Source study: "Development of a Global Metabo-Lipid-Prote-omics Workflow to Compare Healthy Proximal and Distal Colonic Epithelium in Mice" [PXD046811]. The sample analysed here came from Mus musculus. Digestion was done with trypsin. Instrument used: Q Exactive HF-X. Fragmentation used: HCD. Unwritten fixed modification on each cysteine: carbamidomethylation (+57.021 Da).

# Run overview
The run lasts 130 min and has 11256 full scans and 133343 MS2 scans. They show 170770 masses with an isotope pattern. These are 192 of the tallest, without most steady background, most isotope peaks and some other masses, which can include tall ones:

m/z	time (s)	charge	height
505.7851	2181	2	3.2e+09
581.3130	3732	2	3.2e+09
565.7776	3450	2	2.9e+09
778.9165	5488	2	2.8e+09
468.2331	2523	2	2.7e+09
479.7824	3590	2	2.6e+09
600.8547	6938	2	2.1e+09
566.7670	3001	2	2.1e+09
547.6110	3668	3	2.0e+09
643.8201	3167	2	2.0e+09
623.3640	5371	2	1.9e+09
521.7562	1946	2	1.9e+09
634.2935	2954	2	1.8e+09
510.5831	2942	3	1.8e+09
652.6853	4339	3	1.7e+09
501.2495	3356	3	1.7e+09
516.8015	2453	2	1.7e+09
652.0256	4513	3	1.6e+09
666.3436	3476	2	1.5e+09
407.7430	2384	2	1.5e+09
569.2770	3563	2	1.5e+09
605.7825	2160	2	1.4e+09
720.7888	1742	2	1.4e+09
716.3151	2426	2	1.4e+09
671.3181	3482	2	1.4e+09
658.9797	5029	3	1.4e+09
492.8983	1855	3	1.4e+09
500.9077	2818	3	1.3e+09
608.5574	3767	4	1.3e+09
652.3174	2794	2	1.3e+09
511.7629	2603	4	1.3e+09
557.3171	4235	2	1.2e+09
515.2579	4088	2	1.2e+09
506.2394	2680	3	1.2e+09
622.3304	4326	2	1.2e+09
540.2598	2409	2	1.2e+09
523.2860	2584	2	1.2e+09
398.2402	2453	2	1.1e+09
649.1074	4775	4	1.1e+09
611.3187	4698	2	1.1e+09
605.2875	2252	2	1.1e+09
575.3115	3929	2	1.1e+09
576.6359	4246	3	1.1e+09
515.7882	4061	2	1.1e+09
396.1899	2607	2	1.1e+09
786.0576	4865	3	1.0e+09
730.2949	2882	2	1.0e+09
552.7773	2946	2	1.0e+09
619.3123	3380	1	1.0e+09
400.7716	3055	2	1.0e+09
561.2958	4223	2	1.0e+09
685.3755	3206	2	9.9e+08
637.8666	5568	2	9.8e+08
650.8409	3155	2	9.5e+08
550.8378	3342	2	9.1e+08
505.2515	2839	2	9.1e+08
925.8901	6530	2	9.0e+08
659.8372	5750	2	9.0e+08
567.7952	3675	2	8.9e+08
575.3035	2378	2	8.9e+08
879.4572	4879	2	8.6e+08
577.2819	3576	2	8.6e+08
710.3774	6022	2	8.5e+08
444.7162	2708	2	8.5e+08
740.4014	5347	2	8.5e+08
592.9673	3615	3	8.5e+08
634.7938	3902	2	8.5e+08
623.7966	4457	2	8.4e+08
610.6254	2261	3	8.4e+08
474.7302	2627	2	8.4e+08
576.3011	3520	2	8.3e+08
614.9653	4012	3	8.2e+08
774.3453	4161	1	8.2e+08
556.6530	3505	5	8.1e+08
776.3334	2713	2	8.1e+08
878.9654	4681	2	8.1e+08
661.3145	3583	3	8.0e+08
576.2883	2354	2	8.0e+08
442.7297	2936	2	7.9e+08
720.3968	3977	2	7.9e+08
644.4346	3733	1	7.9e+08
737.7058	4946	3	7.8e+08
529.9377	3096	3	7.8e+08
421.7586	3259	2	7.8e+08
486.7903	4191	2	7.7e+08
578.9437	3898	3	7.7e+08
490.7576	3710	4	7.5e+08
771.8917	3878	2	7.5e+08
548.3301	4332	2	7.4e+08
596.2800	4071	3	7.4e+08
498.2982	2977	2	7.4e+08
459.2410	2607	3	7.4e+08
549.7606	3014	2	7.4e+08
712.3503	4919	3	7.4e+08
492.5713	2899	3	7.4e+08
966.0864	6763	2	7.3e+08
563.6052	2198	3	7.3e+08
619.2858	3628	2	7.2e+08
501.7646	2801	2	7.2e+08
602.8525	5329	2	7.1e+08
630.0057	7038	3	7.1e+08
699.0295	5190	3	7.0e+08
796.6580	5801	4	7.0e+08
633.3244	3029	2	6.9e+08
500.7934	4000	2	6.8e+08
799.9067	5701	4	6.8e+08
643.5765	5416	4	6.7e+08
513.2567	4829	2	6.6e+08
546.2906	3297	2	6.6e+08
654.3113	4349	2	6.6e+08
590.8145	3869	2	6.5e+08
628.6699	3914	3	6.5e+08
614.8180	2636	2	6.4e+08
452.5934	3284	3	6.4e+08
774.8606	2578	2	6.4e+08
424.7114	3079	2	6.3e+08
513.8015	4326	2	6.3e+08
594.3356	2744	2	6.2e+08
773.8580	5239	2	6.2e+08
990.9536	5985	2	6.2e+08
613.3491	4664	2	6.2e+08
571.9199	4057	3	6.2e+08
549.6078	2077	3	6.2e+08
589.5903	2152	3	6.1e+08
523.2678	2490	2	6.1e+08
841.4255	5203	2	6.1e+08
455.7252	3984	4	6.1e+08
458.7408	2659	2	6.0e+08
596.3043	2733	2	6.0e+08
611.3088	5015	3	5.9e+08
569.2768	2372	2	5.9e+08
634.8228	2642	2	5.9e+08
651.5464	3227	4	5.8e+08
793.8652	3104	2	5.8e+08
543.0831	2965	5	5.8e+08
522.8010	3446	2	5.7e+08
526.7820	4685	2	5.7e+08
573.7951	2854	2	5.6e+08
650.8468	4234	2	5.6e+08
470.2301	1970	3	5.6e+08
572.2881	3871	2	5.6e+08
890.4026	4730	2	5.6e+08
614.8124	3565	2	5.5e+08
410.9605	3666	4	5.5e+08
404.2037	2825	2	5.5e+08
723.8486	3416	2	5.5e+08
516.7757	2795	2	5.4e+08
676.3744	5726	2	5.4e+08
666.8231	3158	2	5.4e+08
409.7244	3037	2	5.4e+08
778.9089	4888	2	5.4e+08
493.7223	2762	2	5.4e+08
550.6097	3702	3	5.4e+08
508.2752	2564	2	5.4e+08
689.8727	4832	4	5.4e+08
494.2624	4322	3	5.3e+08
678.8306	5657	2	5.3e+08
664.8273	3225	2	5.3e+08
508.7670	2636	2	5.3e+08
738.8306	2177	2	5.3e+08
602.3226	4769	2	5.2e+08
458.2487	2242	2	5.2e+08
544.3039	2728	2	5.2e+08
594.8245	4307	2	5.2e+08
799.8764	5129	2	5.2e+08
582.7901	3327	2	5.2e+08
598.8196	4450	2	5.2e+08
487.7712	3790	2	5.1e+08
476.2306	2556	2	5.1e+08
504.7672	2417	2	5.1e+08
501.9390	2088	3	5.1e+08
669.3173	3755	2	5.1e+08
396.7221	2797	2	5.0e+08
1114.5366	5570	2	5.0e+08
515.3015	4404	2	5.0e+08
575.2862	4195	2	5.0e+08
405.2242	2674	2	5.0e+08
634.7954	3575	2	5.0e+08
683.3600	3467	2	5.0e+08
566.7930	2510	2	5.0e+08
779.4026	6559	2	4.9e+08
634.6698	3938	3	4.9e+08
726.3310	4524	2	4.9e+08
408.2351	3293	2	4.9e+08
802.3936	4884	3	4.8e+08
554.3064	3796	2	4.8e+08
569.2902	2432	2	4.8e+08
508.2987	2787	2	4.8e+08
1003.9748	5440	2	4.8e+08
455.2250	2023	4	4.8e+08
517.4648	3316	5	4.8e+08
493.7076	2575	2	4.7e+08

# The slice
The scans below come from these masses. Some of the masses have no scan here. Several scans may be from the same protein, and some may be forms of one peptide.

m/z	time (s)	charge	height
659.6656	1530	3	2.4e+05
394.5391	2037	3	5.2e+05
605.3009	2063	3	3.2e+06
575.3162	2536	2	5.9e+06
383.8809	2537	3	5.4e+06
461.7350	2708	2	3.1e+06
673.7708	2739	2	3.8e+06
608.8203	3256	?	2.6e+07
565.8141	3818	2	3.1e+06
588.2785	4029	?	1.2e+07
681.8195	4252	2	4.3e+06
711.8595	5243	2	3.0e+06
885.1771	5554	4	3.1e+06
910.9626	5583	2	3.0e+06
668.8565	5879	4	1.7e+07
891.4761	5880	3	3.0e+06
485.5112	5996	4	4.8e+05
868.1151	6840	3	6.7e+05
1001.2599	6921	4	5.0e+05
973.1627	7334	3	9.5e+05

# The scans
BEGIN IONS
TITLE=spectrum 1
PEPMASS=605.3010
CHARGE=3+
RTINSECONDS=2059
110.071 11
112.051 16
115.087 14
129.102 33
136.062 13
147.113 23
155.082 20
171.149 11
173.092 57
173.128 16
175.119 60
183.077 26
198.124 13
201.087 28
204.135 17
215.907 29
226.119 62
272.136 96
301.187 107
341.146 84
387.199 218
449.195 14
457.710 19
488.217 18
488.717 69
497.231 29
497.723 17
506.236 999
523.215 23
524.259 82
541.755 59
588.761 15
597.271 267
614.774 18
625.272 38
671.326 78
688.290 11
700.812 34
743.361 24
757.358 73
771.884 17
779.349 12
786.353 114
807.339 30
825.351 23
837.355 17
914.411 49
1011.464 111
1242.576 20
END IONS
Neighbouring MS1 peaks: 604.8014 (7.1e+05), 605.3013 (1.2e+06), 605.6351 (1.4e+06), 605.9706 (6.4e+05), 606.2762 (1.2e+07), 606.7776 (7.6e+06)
Ion assignments: y1-H2O = 129.102, y1 = 147.113, y2 = 204.135, b2 = 272.136, y3 = 301.187, b10 2+ = 614.774, b12 2+ = 700.812, b13 2+ = 757.358, y14 2+ = 771.884
Top candidate: RDPPRETCTDTALPGK (very likely)
Protein: Lamina-associated polypeptide 2, isoforms alpha/zeta (Tmpo, Q61033)
Further peaks fit a co-eluting peptide: EAPQDFHPDR (2+, m/z 606.28): y1 = 175.119, b2 = 201.087, y3 = 387.199, y4 = 524.259, y5 = 671.326, b6 = 688.290, y6 = 786.353, b7 = 825.351, y7 = 914.411, y8 = 1011.464

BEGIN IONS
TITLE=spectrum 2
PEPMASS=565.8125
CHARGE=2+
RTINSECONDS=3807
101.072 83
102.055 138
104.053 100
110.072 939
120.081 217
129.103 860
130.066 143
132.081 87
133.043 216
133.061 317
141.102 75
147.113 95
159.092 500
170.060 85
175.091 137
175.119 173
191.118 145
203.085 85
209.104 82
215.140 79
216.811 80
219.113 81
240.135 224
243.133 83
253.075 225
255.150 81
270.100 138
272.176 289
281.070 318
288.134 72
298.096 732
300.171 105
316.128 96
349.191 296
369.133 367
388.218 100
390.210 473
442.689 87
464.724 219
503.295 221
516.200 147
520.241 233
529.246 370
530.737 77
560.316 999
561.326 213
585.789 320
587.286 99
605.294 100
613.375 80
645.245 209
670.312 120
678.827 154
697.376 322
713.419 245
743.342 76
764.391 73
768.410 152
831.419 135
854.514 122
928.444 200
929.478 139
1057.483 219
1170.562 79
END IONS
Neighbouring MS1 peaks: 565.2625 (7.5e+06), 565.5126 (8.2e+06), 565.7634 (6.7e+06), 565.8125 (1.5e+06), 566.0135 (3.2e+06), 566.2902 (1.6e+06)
Ion assignments: immonium Q = 101.072, immonium E = 102.055, y1 = 133.061, b2 = 215.140, b5 = 613.375, b7 = 854.514
Top candidate: TIRLELQGSN (toss-up); alternatively TINELGEKAR (long shot)
The fragments do not clearly separate these candidates.
Protein: Nucleolin (Ncl, P09405), if the peptide is right

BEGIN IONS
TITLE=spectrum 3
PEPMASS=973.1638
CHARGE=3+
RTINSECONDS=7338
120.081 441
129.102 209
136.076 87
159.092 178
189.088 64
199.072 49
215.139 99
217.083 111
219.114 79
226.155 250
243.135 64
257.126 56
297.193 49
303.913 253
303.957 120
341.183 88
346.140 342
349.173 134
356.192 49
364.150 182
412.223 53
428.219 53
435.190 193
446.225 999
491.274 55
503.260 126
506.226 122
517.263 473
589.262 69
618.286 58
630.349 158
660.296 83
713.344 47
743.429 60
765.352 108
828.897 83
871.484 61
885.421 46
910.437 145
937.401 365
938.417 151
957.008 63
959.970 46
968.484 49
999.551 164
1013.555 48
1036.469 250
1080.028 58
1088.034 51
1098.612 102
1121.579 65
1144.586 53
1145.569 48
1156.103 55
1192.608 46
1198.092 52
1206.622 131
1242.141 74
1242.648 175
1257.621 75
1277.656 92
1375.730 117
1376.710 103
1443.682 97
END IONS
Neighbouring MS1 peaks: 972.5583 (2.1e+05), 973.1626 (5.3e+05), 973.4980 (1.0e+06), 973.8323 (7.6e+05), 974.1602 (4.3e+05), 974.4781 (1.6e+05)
Ion assignments: immonium F = 120.081, immonium Y = 136.076, a2 = 189.088, b2-H2O = 199.072, b2 = 217.083, internal FA = 219.114, internal PK = 226.155, internal QQ = 257.126, internal APK = 297.193, internal PKD = 341.183, b3-H2O = 346.140, y3 = 349.173, internal VQQ = 356.192, b3 = 364.150, internal APKD = 412.223, y4-H2O = 428.219, b4 = 435.190, y4 = 446.225, y9-H2O 2+ = 491.274, b5 = 506.226, y5 = 517.263, b6-H2O = 589.262, y6 = 630.349, b7-H2O = 660.296, b14-H2O 2+ = 713.344, y7 = 743.429, b8 = 765.352, b16 2+ = 828.897, y8 = 871.484, b17 2+ = 910.437, b18 2+ = 959.970, y9 = 999.551, b20 2+ = 1088.034, y10 = 1098.612, b21 2+ = 1144.586, y21 2+ = 1156.103, b22-NH3 2+ = 1192.608, y22-NH3 2+ = 1198.092, y22 2+ = 1206.622, y23 2+ = 1242.141, y23 2+ M+1 = 1242.648, y24 2+ = 1277.656, y12 = 1375.730, b14 = 1443.682
Top candidate: DTFAATASQLHSNVVNYVQQILAPKDS (near certain)
Protein: Aminopeptidase B (Rnpep, Q8VCT3)

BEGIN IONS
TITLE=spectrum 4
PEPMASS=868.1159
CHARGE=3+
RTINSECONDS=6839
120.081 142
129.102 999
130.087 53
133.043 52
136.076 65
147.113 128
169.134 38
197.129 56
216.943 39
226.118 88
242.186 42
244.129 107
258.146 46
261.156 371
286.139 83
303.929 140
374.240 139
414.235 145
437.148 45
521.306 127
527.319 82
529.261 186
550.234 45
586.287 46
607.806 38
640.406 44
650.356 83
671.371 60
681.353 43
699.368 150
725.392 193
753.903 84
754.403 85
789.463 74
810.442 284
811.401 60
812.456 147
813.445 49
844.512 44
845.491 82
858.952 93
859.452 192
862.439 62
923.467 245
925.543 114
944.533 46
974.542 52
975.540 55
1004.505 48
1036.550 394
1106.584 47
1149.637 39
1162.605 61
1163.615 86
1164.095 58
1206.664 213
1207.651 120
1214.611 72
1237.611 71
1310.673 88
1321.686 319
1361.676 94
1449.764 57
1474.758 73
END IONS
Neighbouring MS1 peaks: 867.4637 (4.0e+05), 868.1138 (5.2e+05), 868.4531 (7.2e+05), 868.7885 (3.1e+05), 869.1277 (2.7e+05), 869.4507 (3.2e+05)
Ion assignments: immonium F = 120.081, y1-H2O = 129.102, y1-NH3 = 130.087, immonium Y = 136.076, y1 = 147.113, y2-H2O = 242.186, y8 = 844.512, p-NH3 3+ = 862.439, y18 2+ = 1004.505, y21 2+ = 1164.095, y22 2+ = 1237.611
Top candidate: KFGYVDFESAEDLEKALELTGLK (toss-up)
Protein: Nucleolin (Ncl, P09405), if the peptide is right

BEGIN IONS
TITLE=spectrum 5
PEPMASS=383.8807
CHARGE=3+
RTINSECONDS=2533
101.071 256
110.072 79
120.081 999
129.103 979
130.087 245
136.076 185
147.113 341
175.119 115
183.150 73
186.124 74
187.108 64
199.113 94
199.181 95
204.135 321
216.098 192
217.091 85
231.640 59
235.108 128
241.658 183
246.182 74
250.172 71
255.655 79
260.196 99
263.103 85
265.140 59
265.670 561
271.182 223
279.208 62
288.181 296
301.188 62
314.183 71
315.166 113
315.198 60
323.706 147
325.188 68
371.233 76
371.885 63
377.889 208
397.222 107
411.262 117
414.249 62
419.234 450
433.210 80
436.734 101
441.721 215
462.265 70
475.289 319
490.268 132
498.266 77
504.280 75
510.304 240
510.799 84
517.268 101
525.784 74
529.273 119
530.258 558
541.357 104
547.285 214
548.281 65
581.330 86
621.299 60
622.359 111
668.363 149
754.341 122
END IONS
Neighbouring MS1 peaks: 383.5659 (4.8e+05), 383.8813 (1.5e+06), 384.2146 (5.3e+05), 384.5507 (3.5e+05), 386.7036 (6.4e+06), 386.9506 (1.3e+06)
Ion assignments: immonium Q = 101.071, immonium F = 120.081, y1-H2O = 129.103, y1-NH3 = 130.087, y1 = 147.113, y2-H2O = 186.124, y2-NH3 = 187.108, y2 = 204.135, y5-H2O 2+ = 265.140, y3-H2O = 314.183, y3-NH3 = 315.166, b3-H2O = 325.188, b4 = 490.268, internal KDFL = 504.280, y9-NH3 2+ = 517.268, y9 2+ = 525.784, y5-H2O = 529.273, y5-NH3 = 530.258, y5 = 547.285
Top candidate: VKDFLQSQGK (near certain)
Protein: Aminopeptidase B (Rnpep, Q8VCT3)

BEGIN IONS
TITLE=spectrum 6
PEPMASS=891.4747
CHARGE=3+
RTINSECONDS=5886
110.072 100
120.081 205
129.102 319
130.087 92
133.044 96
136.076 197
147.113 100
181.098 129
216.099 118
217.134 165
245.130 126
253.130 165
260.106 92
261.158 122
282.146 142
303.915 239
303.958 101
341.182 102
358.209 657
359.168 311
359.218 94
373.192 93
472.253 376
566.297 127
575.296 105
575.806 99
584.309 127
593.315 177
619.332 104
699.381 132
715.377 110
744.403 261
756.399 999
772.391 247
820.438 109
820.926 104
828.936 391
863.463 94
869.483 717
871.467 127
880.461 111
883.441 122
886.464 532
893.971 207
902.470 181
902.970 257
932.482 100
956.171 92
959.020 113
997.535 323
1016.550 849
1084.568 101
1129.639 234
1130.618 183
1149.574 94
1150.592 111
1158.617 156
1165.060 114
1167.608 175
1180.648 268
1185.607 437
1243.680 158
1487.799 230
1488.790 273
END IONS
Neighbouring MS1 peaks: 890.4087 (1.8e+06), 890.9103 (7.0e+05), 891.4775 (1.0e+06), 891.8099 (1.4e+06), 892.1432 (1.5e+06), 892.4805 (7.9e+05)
Ion assignments: immonium F = 120.081, y1-H2O = 129.102, y1-NH3 = 130.087, y1 = 147.113, internal PF-CO = 217.134, internal PF = 245.130, y2 = 261.158, y3-NH3 = 341.182, y3 = 358.209, y4 = 472.253, b11-H2O 2+ = 584.309, b11 2+ = 593.315, y6 = 699.381, b13 2+ = 715.377, y13 2+ = 744.403, y7 = 756.399, b14 2+ = 772.391, b15 2+ = 828.936, y8 = 869.483, b8 = 886.464, y16 2+ = 893.971, b16 2+ = 902.470, b16 2+ M+1 = 902.970, b17 2+ = 959.020, y9 = 1016.550, b10 = 1084.568, y10 = 1129.639, b11-H2O = 1167.608, b11 = 1185.607, y11 = 1243.680, y13 = 1487.799, y13 M+1 = 1488.790
Top candidate: KQKVEGSEPTTPFNLFIGNLNPNK (near certain)
Protein: Nucleolin (Ncl, P09405)

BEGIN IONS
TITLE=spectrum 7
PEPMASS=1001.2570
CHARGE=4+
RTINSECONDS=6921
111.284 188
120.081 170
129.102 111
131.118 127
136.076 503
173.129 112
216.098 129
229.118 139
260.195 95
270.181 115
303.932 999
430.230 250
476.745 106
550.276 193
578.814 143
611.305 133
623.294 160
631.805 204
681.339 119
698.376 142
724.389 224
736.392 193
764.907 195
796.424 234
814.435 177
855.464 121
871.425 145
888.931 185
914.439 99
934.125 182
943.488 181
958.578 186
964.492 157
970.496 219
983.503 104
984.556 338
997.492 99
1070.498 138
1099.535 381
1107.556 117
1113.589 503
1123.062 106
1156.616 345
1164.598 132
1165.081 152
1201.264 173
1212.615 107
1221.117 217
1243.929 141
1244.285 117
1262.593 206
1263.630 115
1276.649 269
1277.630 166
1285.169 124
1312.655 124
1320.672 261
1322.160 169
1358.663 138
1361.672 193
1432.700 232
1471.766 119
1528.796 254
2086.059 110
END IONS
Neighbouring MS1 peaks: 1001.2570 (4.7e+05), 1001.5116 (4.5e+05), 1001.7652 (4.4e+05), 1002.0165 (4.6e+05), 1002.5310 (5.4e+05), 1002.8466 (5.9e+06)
Ion assignments: immonium F = 120.081, y1-H2O = 129.102, immonium Y = 136.076, internal NT = 216.098, internal LD = 229.118, internal LVG = 270.181, y4 = 430.230, b9-H2O 2+ = 476.745, b10 2+ = 550.276, y11 2+ = 578.814, b11-NH3 2+ = 623.294, b11 2+ = 631.805, b12 2+ = 681.339, y14 2+ = 736.392, y15 2+ = 764.907, y16 2+ = 814.435, b8 = 871.425, b9 = 970.496, b10 = 1099.535, y21 2+ = 1113.589, y11 = 1156.616, y23-NH3 2+ = 1212.615, y23 2+ = 1221.117, b11 = 1262.593, y24-NH3 2+ = 1276.649, y24 2+ = 1285.169, y25 2+ = 1320.672, b12 = 1361.672, b13 = 1432.700, y14 = 1471.766, y15 = 1528.796
Top candidate: AREALDNTVEYVAQNTPAMWLVGPFAPGITEKTPEGK via the M+1 peak (likely); alternatively AREALDNTVEYVAQN(+0.98)TPAMWLVGPFAPGITEKTPEGK (long shot); alternatively AREALDNTVEYVAQ(+0.98)NTPAMWLVGPFAPGITEKTPEGK (long shot)
Either deamidation, or the instrument picked a heavier isotope.
Protein: Perilipin-3 (Plin3, Q9DBG5)

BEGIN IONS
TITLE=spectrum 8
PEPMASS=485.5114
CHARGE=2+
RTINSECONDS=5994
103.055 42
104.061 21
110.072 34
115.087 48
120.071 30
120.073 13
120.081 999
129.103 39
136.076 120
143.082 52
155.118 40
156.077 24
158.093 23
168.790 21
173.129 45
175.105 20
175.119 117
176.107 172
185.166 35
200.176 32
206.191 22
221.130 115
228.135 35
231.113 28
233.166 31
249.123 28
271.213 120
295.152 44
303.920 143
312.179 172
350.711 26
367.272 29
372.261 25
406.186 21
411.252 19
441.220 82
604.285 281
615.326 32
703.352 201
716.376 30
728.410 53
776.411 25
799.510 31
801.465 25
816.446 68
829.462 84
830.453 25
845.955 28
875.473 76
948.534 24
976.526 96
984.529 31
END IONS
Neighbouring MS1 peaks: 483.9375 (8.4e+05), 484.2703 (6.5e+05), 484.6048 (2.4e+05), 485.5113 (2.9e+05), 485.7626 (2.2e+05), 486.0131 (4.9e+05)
Ion assignments: no ion series assigned
Top candidate: not identified
Several fragments fit a peptide of similar m/z: FTVDRPFLFLVYEHR (4+, m/z 485.51): y1 = 175.119, b2 = 249.123, y2 = 312.179, y3 = 441.220, y4 = 604.285, y5 = 703.352, b6 = 716.376, b8 = 976.526

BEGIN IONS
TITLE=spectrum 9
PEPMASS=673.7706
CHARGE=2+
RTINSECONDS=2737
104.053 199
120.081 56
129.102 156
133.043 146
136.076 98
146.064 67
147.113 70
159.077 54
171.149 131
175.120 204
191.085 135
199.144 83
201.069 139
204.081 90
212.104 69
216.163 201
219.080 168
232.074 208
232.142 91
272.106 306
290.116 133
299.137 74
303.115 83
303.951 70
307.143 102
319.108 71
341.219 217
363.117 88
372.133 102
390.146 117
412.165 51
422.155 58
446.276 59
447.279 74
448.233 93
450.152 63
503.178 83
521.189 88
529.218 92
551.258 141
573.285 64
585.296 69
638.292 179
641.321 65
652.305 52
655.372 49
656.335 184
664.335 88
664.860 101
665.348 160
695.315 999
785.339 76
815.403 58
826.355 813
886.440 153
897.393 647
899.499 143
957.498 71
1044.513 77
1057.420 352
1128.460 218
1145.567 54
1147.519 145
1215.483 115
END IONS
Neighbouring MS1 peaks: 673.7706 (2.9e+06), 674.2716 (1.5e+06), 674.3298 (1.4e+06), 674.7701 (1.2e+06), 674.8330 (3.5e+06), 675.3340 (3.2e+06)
Ion assignments: immonium M = 104.053, immonium C(cam) = 133.043, internal SA = 159.077, y1 = 175.120, a2 = 191.085, b2-H2O = 201.069, internal AC-CO = 204.081, b2 = 219.080, internal AC = 232.074, y2 = 232.142, b3-H2O = 272.106, b3 = 290.116, internal ACA = 303.115, internal SAC = 319.108, internal CAM = 363.117, internal SACA = 390.146, a4 = 422.155, b4 = 450.152, b5-H2O = 503.178, b5 = 521.189, y10 2+ = 529.218, y5 = 551.258, y6 = 638.292, y7 = 695.315, y8 = 826.355, y9 = 897.393, y10 = 1057.420, y11 = 1128.460, y12 = 1215.483
Top candidate: MSACAMGSSTMGR (near certain)
Protein: Lamina-associated polypeptide 2, isoforms alpha/zeta (Tmpo, Q61033)
Further peaks fit a co-eluting peptide: TTTSAAMVHCLR (2+, m/z 674.33): y3 = 448.233, y4 = 585.296, y6 = 815.403, y7 = 886.440, y9 = 1044.513

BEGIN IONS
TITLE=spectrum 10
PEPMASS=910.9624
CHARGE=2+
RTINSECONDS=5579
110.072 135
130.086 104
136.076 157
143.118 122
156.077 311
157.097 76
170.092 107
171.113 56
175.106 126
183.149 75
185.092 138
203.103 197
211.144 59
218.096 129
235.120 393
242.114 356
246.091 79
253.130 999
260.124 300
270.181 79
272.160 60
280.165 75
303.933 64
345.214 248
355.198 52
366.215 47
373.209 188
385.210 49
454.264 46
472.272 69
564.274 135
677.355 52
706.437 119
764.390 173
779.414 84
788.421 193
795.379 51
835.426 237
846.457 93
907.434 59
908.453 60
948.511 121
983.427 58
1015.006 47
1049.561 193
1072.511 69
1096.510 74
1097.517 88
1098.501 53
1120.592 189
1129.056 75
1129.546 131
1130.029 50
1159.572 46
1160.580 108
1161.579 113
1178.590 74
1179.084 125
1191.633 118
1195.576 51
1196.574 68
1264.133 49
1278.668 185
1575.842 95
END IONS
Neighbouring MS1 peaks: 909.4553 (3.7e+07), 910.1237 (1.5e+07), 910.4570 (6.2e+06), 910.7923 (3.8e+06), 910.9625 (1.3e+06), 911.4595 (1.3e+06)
Ion assignments: a2 = 218.096, b2 = 246.091, internal LSA = 272.160, internal TLAS = 373.209, internal PSLS = 385.210, y6 = 564.274, y7 = 677.355, y8 = 764.390, y17-H2O 2+ = 779.414, y17 2+ = 788.421, y9 = 835.426, y10 = 948.511, y11 = 1049.561, y12 = 1120.592, y13 = 1191.633, y14 = 1278.668, y17 = 1575.842
Top candidate: NMPSLSAATLASLGGTSSR (near certain)
Protein: Leucine-rich repeat flightless-interacting protein 1 (Lrrfip1, Q3UZ39)

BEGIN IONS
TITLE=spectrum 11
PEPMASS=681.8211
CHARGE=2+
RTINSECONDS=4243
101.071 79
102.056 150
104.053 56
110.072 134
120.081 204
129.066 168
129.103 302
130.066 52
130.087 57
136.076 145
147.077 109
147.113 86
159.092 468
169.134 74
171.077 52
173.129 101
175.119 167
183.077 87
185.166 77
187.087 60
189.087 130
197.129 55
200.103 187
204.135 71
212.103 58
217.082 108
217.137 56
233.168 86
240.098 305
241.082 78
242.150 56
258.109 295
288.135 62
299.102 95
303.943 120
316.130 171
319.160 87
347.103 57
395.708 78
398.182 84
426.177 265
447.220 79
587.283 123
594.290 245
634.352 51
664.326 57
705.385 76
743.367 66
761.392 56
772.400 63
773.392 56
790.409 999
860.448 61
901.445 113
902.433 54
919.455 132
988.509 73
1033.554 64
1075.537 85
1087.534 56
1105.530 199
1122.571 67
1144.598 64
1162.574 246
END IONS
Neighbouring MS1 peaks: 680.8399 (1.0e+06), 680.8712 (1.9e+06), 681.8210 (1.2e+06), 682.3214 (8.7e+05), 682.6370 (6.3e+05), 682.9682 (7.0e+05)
Ion assignments: immonium Q = 101.071, a1 = 102.056, immonium F = 120.081, y1-H2O = 129.103, y1-NH3 = 130.087, y1 = 147.113, immonium W = 159.092, internal PV-CO = 169.134, internal PV = 197.129, y2 = 204.135, b2-H2O = 240.098, b2-NH3 = 241.082, b2 = 258.109, internal WE-CO = 288.135, internal WE = 316.130, y3 = 319.160, y7 2+ = 395.708, b3-H2O = 426.177, y4 = 447.220, internal PVFQD = 587.283, y5 = 594.290, y7-H2O = 772.400, y7-NH3 = 773.392, y7 = 790.409, y8-H2O = 901.445, y8-NH3 = 902.433, y8 = 919.455, y9 = 1105.530
Top candidate: EQWEPVFQDGK (near certain)
Protein: Protein FRG1 (Frg1, P97376)

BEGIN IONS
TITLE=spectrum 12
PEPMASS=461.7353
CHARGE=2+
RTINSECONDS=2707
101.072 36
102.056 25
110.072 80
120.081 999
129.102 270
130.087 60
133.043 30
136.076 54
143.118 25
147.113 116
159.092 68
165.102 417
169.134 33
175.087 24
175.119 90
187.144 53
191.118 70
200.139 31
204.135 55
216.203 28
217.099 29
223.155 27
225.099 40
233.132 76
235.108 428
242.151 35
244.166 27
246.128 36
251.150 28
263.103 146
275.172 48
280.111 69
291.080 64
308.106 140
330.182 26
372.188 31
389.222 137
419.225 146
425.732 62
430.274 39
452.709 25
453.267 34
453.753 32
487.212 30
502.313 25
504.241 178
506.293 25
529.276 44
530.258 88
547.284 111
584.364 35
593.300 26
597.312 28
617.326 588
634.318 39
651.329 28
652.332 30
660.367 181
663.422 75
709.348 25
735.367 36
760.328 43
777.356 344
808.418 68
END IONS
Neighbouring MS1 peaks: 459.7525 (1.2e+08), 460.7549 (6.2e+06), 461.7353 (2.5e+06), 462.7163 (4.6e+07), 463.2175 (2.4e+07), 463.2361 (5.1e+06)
Relative to scan 5, the neutral mass is about 227.16 Da lighter. Recurring here: that scan's y1, y2 and y5. Moved by the same mass: that scan's b4 to 263.103 (b2 here).
Ion assignments: immonium Q = 101.072, immonium F = 120.081, y1-H2O = 129.102, y1-NH3 = 130.087, y1 = 147.113, y2 = 204.135, a2 = 235.108, internal LQ = 242.151, b2 = 263.103, internal FLQ = 389.222, y4 = 419.225, b4 = 504.241, y5-H2O = 529.276, y5-NH3 = 530.258, y5 = 547.284, y6 = 660.367
Top candidate: DFLQSQGK (near certain)
Protein: Aminopeptidase B (Rnpep, Q8VCT3)

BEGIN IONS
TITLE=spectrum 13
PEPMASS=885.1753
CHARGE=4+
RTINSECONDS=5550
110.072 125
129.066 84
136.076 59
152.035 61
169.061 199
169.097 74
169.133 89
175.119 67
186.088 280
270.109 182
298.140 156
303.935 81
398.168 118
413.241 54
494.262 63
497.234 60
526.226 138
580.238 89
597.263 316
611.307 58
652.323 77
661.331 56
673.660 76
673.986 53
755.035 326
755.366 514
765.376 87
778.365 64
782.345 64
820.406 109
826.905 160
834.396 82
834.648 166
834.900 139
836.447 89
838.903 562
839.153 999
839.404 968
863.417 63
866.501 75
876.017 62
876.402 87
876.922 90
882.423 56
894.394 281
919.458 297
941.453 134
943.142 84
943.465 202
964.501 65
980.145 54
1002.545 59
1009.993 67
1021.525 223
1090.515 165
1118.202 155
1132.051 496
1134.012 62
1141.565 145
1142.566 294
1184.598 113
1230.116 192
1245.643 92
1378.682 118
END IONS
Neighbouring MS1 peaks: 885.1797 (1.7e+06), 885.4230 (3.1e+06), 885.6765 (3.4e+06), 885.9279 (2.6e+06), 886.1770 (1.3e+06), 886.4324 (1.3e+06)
Ion assignments: immonium H = 110.072, immonium Y = 136.076, b2-NH3 = 169.061, y1 = 175.119, b2 = 186.088, internal PGD = 270.109, internal PAE = 298.140, internal QPGD = 398.168, internal PAEPV = 494.262, internal PGDQQ = 526.226, internal PGDQQA = 597.263, y5 = 652.323, y11 2+ = 661.331, y17 3+ = 673.660, y19 3+ = 755.035, y19 3+ M+1 = 755.366, y13 2+ = 778.365, b8 = 782.345, y21 3+ = 820.406, y14 2+ = 826.905, y7 = 836.447, y30 4+ = 838.903, y30 4+ M+1 = 839.153, y30 4+ M+2 = 839.404, y22 3+ = 863.417, y15-NH3 2+ = 882.423, y24 3+ = 919.458, y16 2+ = 941.453, y25 3+ = 943.142, y8 = 964.501, y17 2+ = 1009.993, y9 = 1021.525, y30 3+ = 1118.202, y19 2+ = 1132.051, y10 = 1184.598, y21 2+ = 1230.116, y24 2+ = 1378.682
Top candidate: GQPGDQQAPAEPVPFHTQPFSHYGQALCVAFR (near certain)
Protein: Aminopeptidase B (Rnpep, Q8VCT3)

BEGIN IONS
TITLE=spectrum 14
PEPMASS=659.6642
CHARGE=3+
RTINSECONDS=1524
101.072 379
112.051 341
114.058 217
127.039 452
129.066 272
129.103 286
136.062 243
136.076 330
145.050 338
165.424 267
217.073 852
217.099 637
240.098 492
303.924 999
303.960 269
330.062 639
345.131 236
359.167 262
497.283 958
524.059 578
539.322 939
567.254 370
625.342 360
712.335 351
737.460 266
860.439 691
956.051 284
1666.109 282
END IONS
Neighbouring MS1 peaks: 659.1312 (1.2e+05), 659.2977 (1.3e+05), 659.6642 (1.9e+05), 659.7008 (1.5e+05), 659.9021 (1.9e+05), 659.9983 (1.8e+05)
Ion assignments: a1 = 101.072, y1-H2O = 129.103, b2-NH3 = 240.098, y14 2+ = 860.439
Top candidate: QQKEVEERPDKDFAEK via the M+1 peak (toss-up)
Protein: Leucine-rich repeat flightless-interacting protein 1 (Lrrfip1, Q3UZ39), if the peptide is right

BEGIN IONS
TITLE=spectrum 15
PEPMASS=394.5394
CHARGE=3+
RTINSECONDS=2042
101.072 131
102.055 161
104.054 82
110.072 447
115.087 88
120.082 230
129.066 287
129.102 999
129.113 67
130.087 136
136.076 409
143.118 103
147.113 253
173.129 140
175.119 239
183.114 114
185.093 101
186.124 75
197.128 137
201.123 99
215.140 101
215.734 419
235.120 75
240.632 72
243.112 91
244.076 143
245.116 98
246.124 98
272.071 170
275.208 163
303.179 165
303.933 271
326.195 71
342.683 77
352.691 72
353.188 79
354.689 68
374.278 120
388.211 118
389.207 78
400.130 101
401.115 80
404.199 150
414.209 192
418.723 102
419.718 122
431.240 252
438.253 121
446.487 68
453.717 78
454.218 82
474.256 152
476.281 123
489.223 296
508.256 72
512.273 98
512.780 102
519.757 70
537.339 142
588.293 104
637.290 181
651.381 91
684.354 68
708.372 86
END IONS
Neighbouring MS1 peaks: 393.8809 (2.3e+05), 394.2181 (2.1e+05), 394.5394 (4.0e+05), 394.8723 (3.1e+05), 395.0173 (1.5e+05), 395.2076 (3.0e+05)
Ion assignments: a1 = 101.072, immonium E = 102.055, y1-H2O = 129.102, y1-NH3 = 130.087, immonium Y = 136.076, y1 = 147.113, b2-NH3 = 272.071, y2 = 275.208, y5 2+ = 326.195, y3 = 374.278, b3-H2O = 400.130, b3-NH3 = 401.115, y7-H2O 2+ = 438.253, y4 = 537.339, y5 = 651.381
Top candidate: QCEINYVKK (near certain)
Protein: Protein FRG1 (Frg1, P97376)

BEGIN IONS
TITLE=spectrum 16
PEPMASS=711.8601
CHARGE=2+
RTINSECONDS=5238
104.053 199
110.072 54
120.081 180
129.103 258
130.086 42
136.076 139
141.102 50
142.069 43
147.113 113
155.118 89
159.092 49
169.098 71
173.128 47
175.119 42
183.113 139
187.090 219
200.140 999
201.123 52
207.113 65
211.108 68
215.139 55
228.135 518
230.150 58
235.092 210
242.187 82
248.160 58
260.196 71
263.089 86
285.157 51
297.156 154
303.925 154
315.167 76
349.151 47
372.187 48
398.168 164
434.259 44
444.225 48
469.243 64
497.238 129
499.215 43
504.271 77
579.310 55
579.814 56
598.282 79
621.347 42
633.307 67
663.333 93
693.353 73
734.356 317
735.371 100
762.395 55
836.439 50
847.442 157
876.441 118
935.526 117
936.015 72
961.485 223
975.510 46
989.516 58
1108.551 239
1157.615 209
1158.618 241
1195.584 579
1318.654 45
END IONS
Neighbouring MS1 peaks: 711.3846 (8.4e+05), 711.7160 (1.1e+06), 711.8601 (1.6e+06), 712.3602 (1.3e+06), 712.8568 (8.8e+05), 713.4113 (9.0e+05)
Ion assignments: immonium F = 120.081, y1-H2O = 129.103, y1-NH3 = 130.086, y1 = 147.113, internal LS-CO = 173.128, internal LS-H2O = 183.113, a2 = 200.140, internal LS = 201.123, b2-NH3 = 211.108, internal IT = 215.139, b2 = 228.135, y2-H2O = 242.187, y2 = 260.196, b3-H2O = 297.156, b3 = 315.167, internal SFN = 349.151, b4-H2O = 444.225, y4 = 504.271, y5 = 633.307, y6 = 734.356, y7 = 847.442, y8 = 961.485, y9 = 1108.551, y10 = 1195.584
Top candidate: NLSFNITEDELK (near certain)
Protein: Nucleolin (Ncl, P09405)
Further peaks fit a co-eluting peptide: MMSNGILKVPAINVNDSVTK (3+, m/z 711.04): y2 = 248.160, b2 = 263.089, y4 = 434.259, y6 = 663.333, y7 = 762.395, y8 = 876.441, y11 = 1157.615

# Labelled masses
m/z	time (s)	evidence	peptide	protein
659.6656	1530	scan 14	QQKEVEERPDKDFAEK via the M+1 peak (uncertain)	Lrrfip1, if the peptide is right
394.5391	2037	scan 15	QCEINYVKK	Frg1
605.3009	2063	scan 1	RDPPRETCTDTALPGK	Tmpo
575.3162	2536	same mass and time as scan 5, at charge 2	VKDFLQSQGK	Rnpep
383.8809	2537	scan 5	VKDFLQSQGK	Rnpep
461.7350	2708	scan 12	DFLQSQGK	Rnpep
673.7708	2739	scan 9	MSACAMGSSTMGR	Tmpo
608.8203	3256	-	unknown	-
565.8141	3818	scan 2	TIRLELQGSN (only a guess)	Ncl, if the peptide is right
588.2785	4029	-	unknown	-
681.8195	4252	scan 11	EQWEPVFQDGK	Frg1
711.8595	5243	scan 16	NLSFNITEDELK	Ncl
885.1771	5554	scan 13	GQPGDQQAPAEPVPFHTQPFSHYGQALCVAFR	Rnpep
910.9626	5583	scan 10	NMPSLSAATLASLGGTSSR	Lrrfip1
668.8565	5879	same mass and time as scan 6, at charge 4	KQKVEGSEPTTPFNLFIGNLNPNK	Ncl
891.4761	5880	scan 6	KQKVEGSEPTTPFNLFIGNLNPNK	Ncl
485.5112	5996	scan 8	unknown	-
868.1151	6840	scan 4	KFGYVDFESAEDLEKALELTGLK (uncertain)	Ncl, if the peptide is right
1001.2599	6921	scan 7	AREALDNTVEYVAQNTPAMWLVGPFAPGITEKTPEGK via the M+1 peak (uncertain)	Plin3
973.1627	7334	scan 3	DTFAATASQLHSNVVNYVQQILAPKDS	Rnpep

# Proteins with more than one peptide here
- Scans 1 and 9: 2 peptides of Lamina-associated polypeptide 2, isoforms alpha/zeta (Tmpo, Q61033). These scans cover residues 247-262 and 637-649 of its 693 residues.
- Scans 3, 5, 12 and 13: 4 peptides of Aminopeptidase B (Rnpep, Q8VCT3). These scans cover residues 96-127, 591-600 and 624-650 of its 650 residues.
- Scans 6 and 16: 2 peptides of Nucleolin (Ncl, P09405). These scans cover residues 297-320 and 401-412 of its 707 residues. Scans 2 and 4 may belong here too.
- Scans 11 and 15: 2 peptides of Protein FRG1 (Frg1, P97376). These scans cover residues 136-146 and 204-212 of its 258 residues.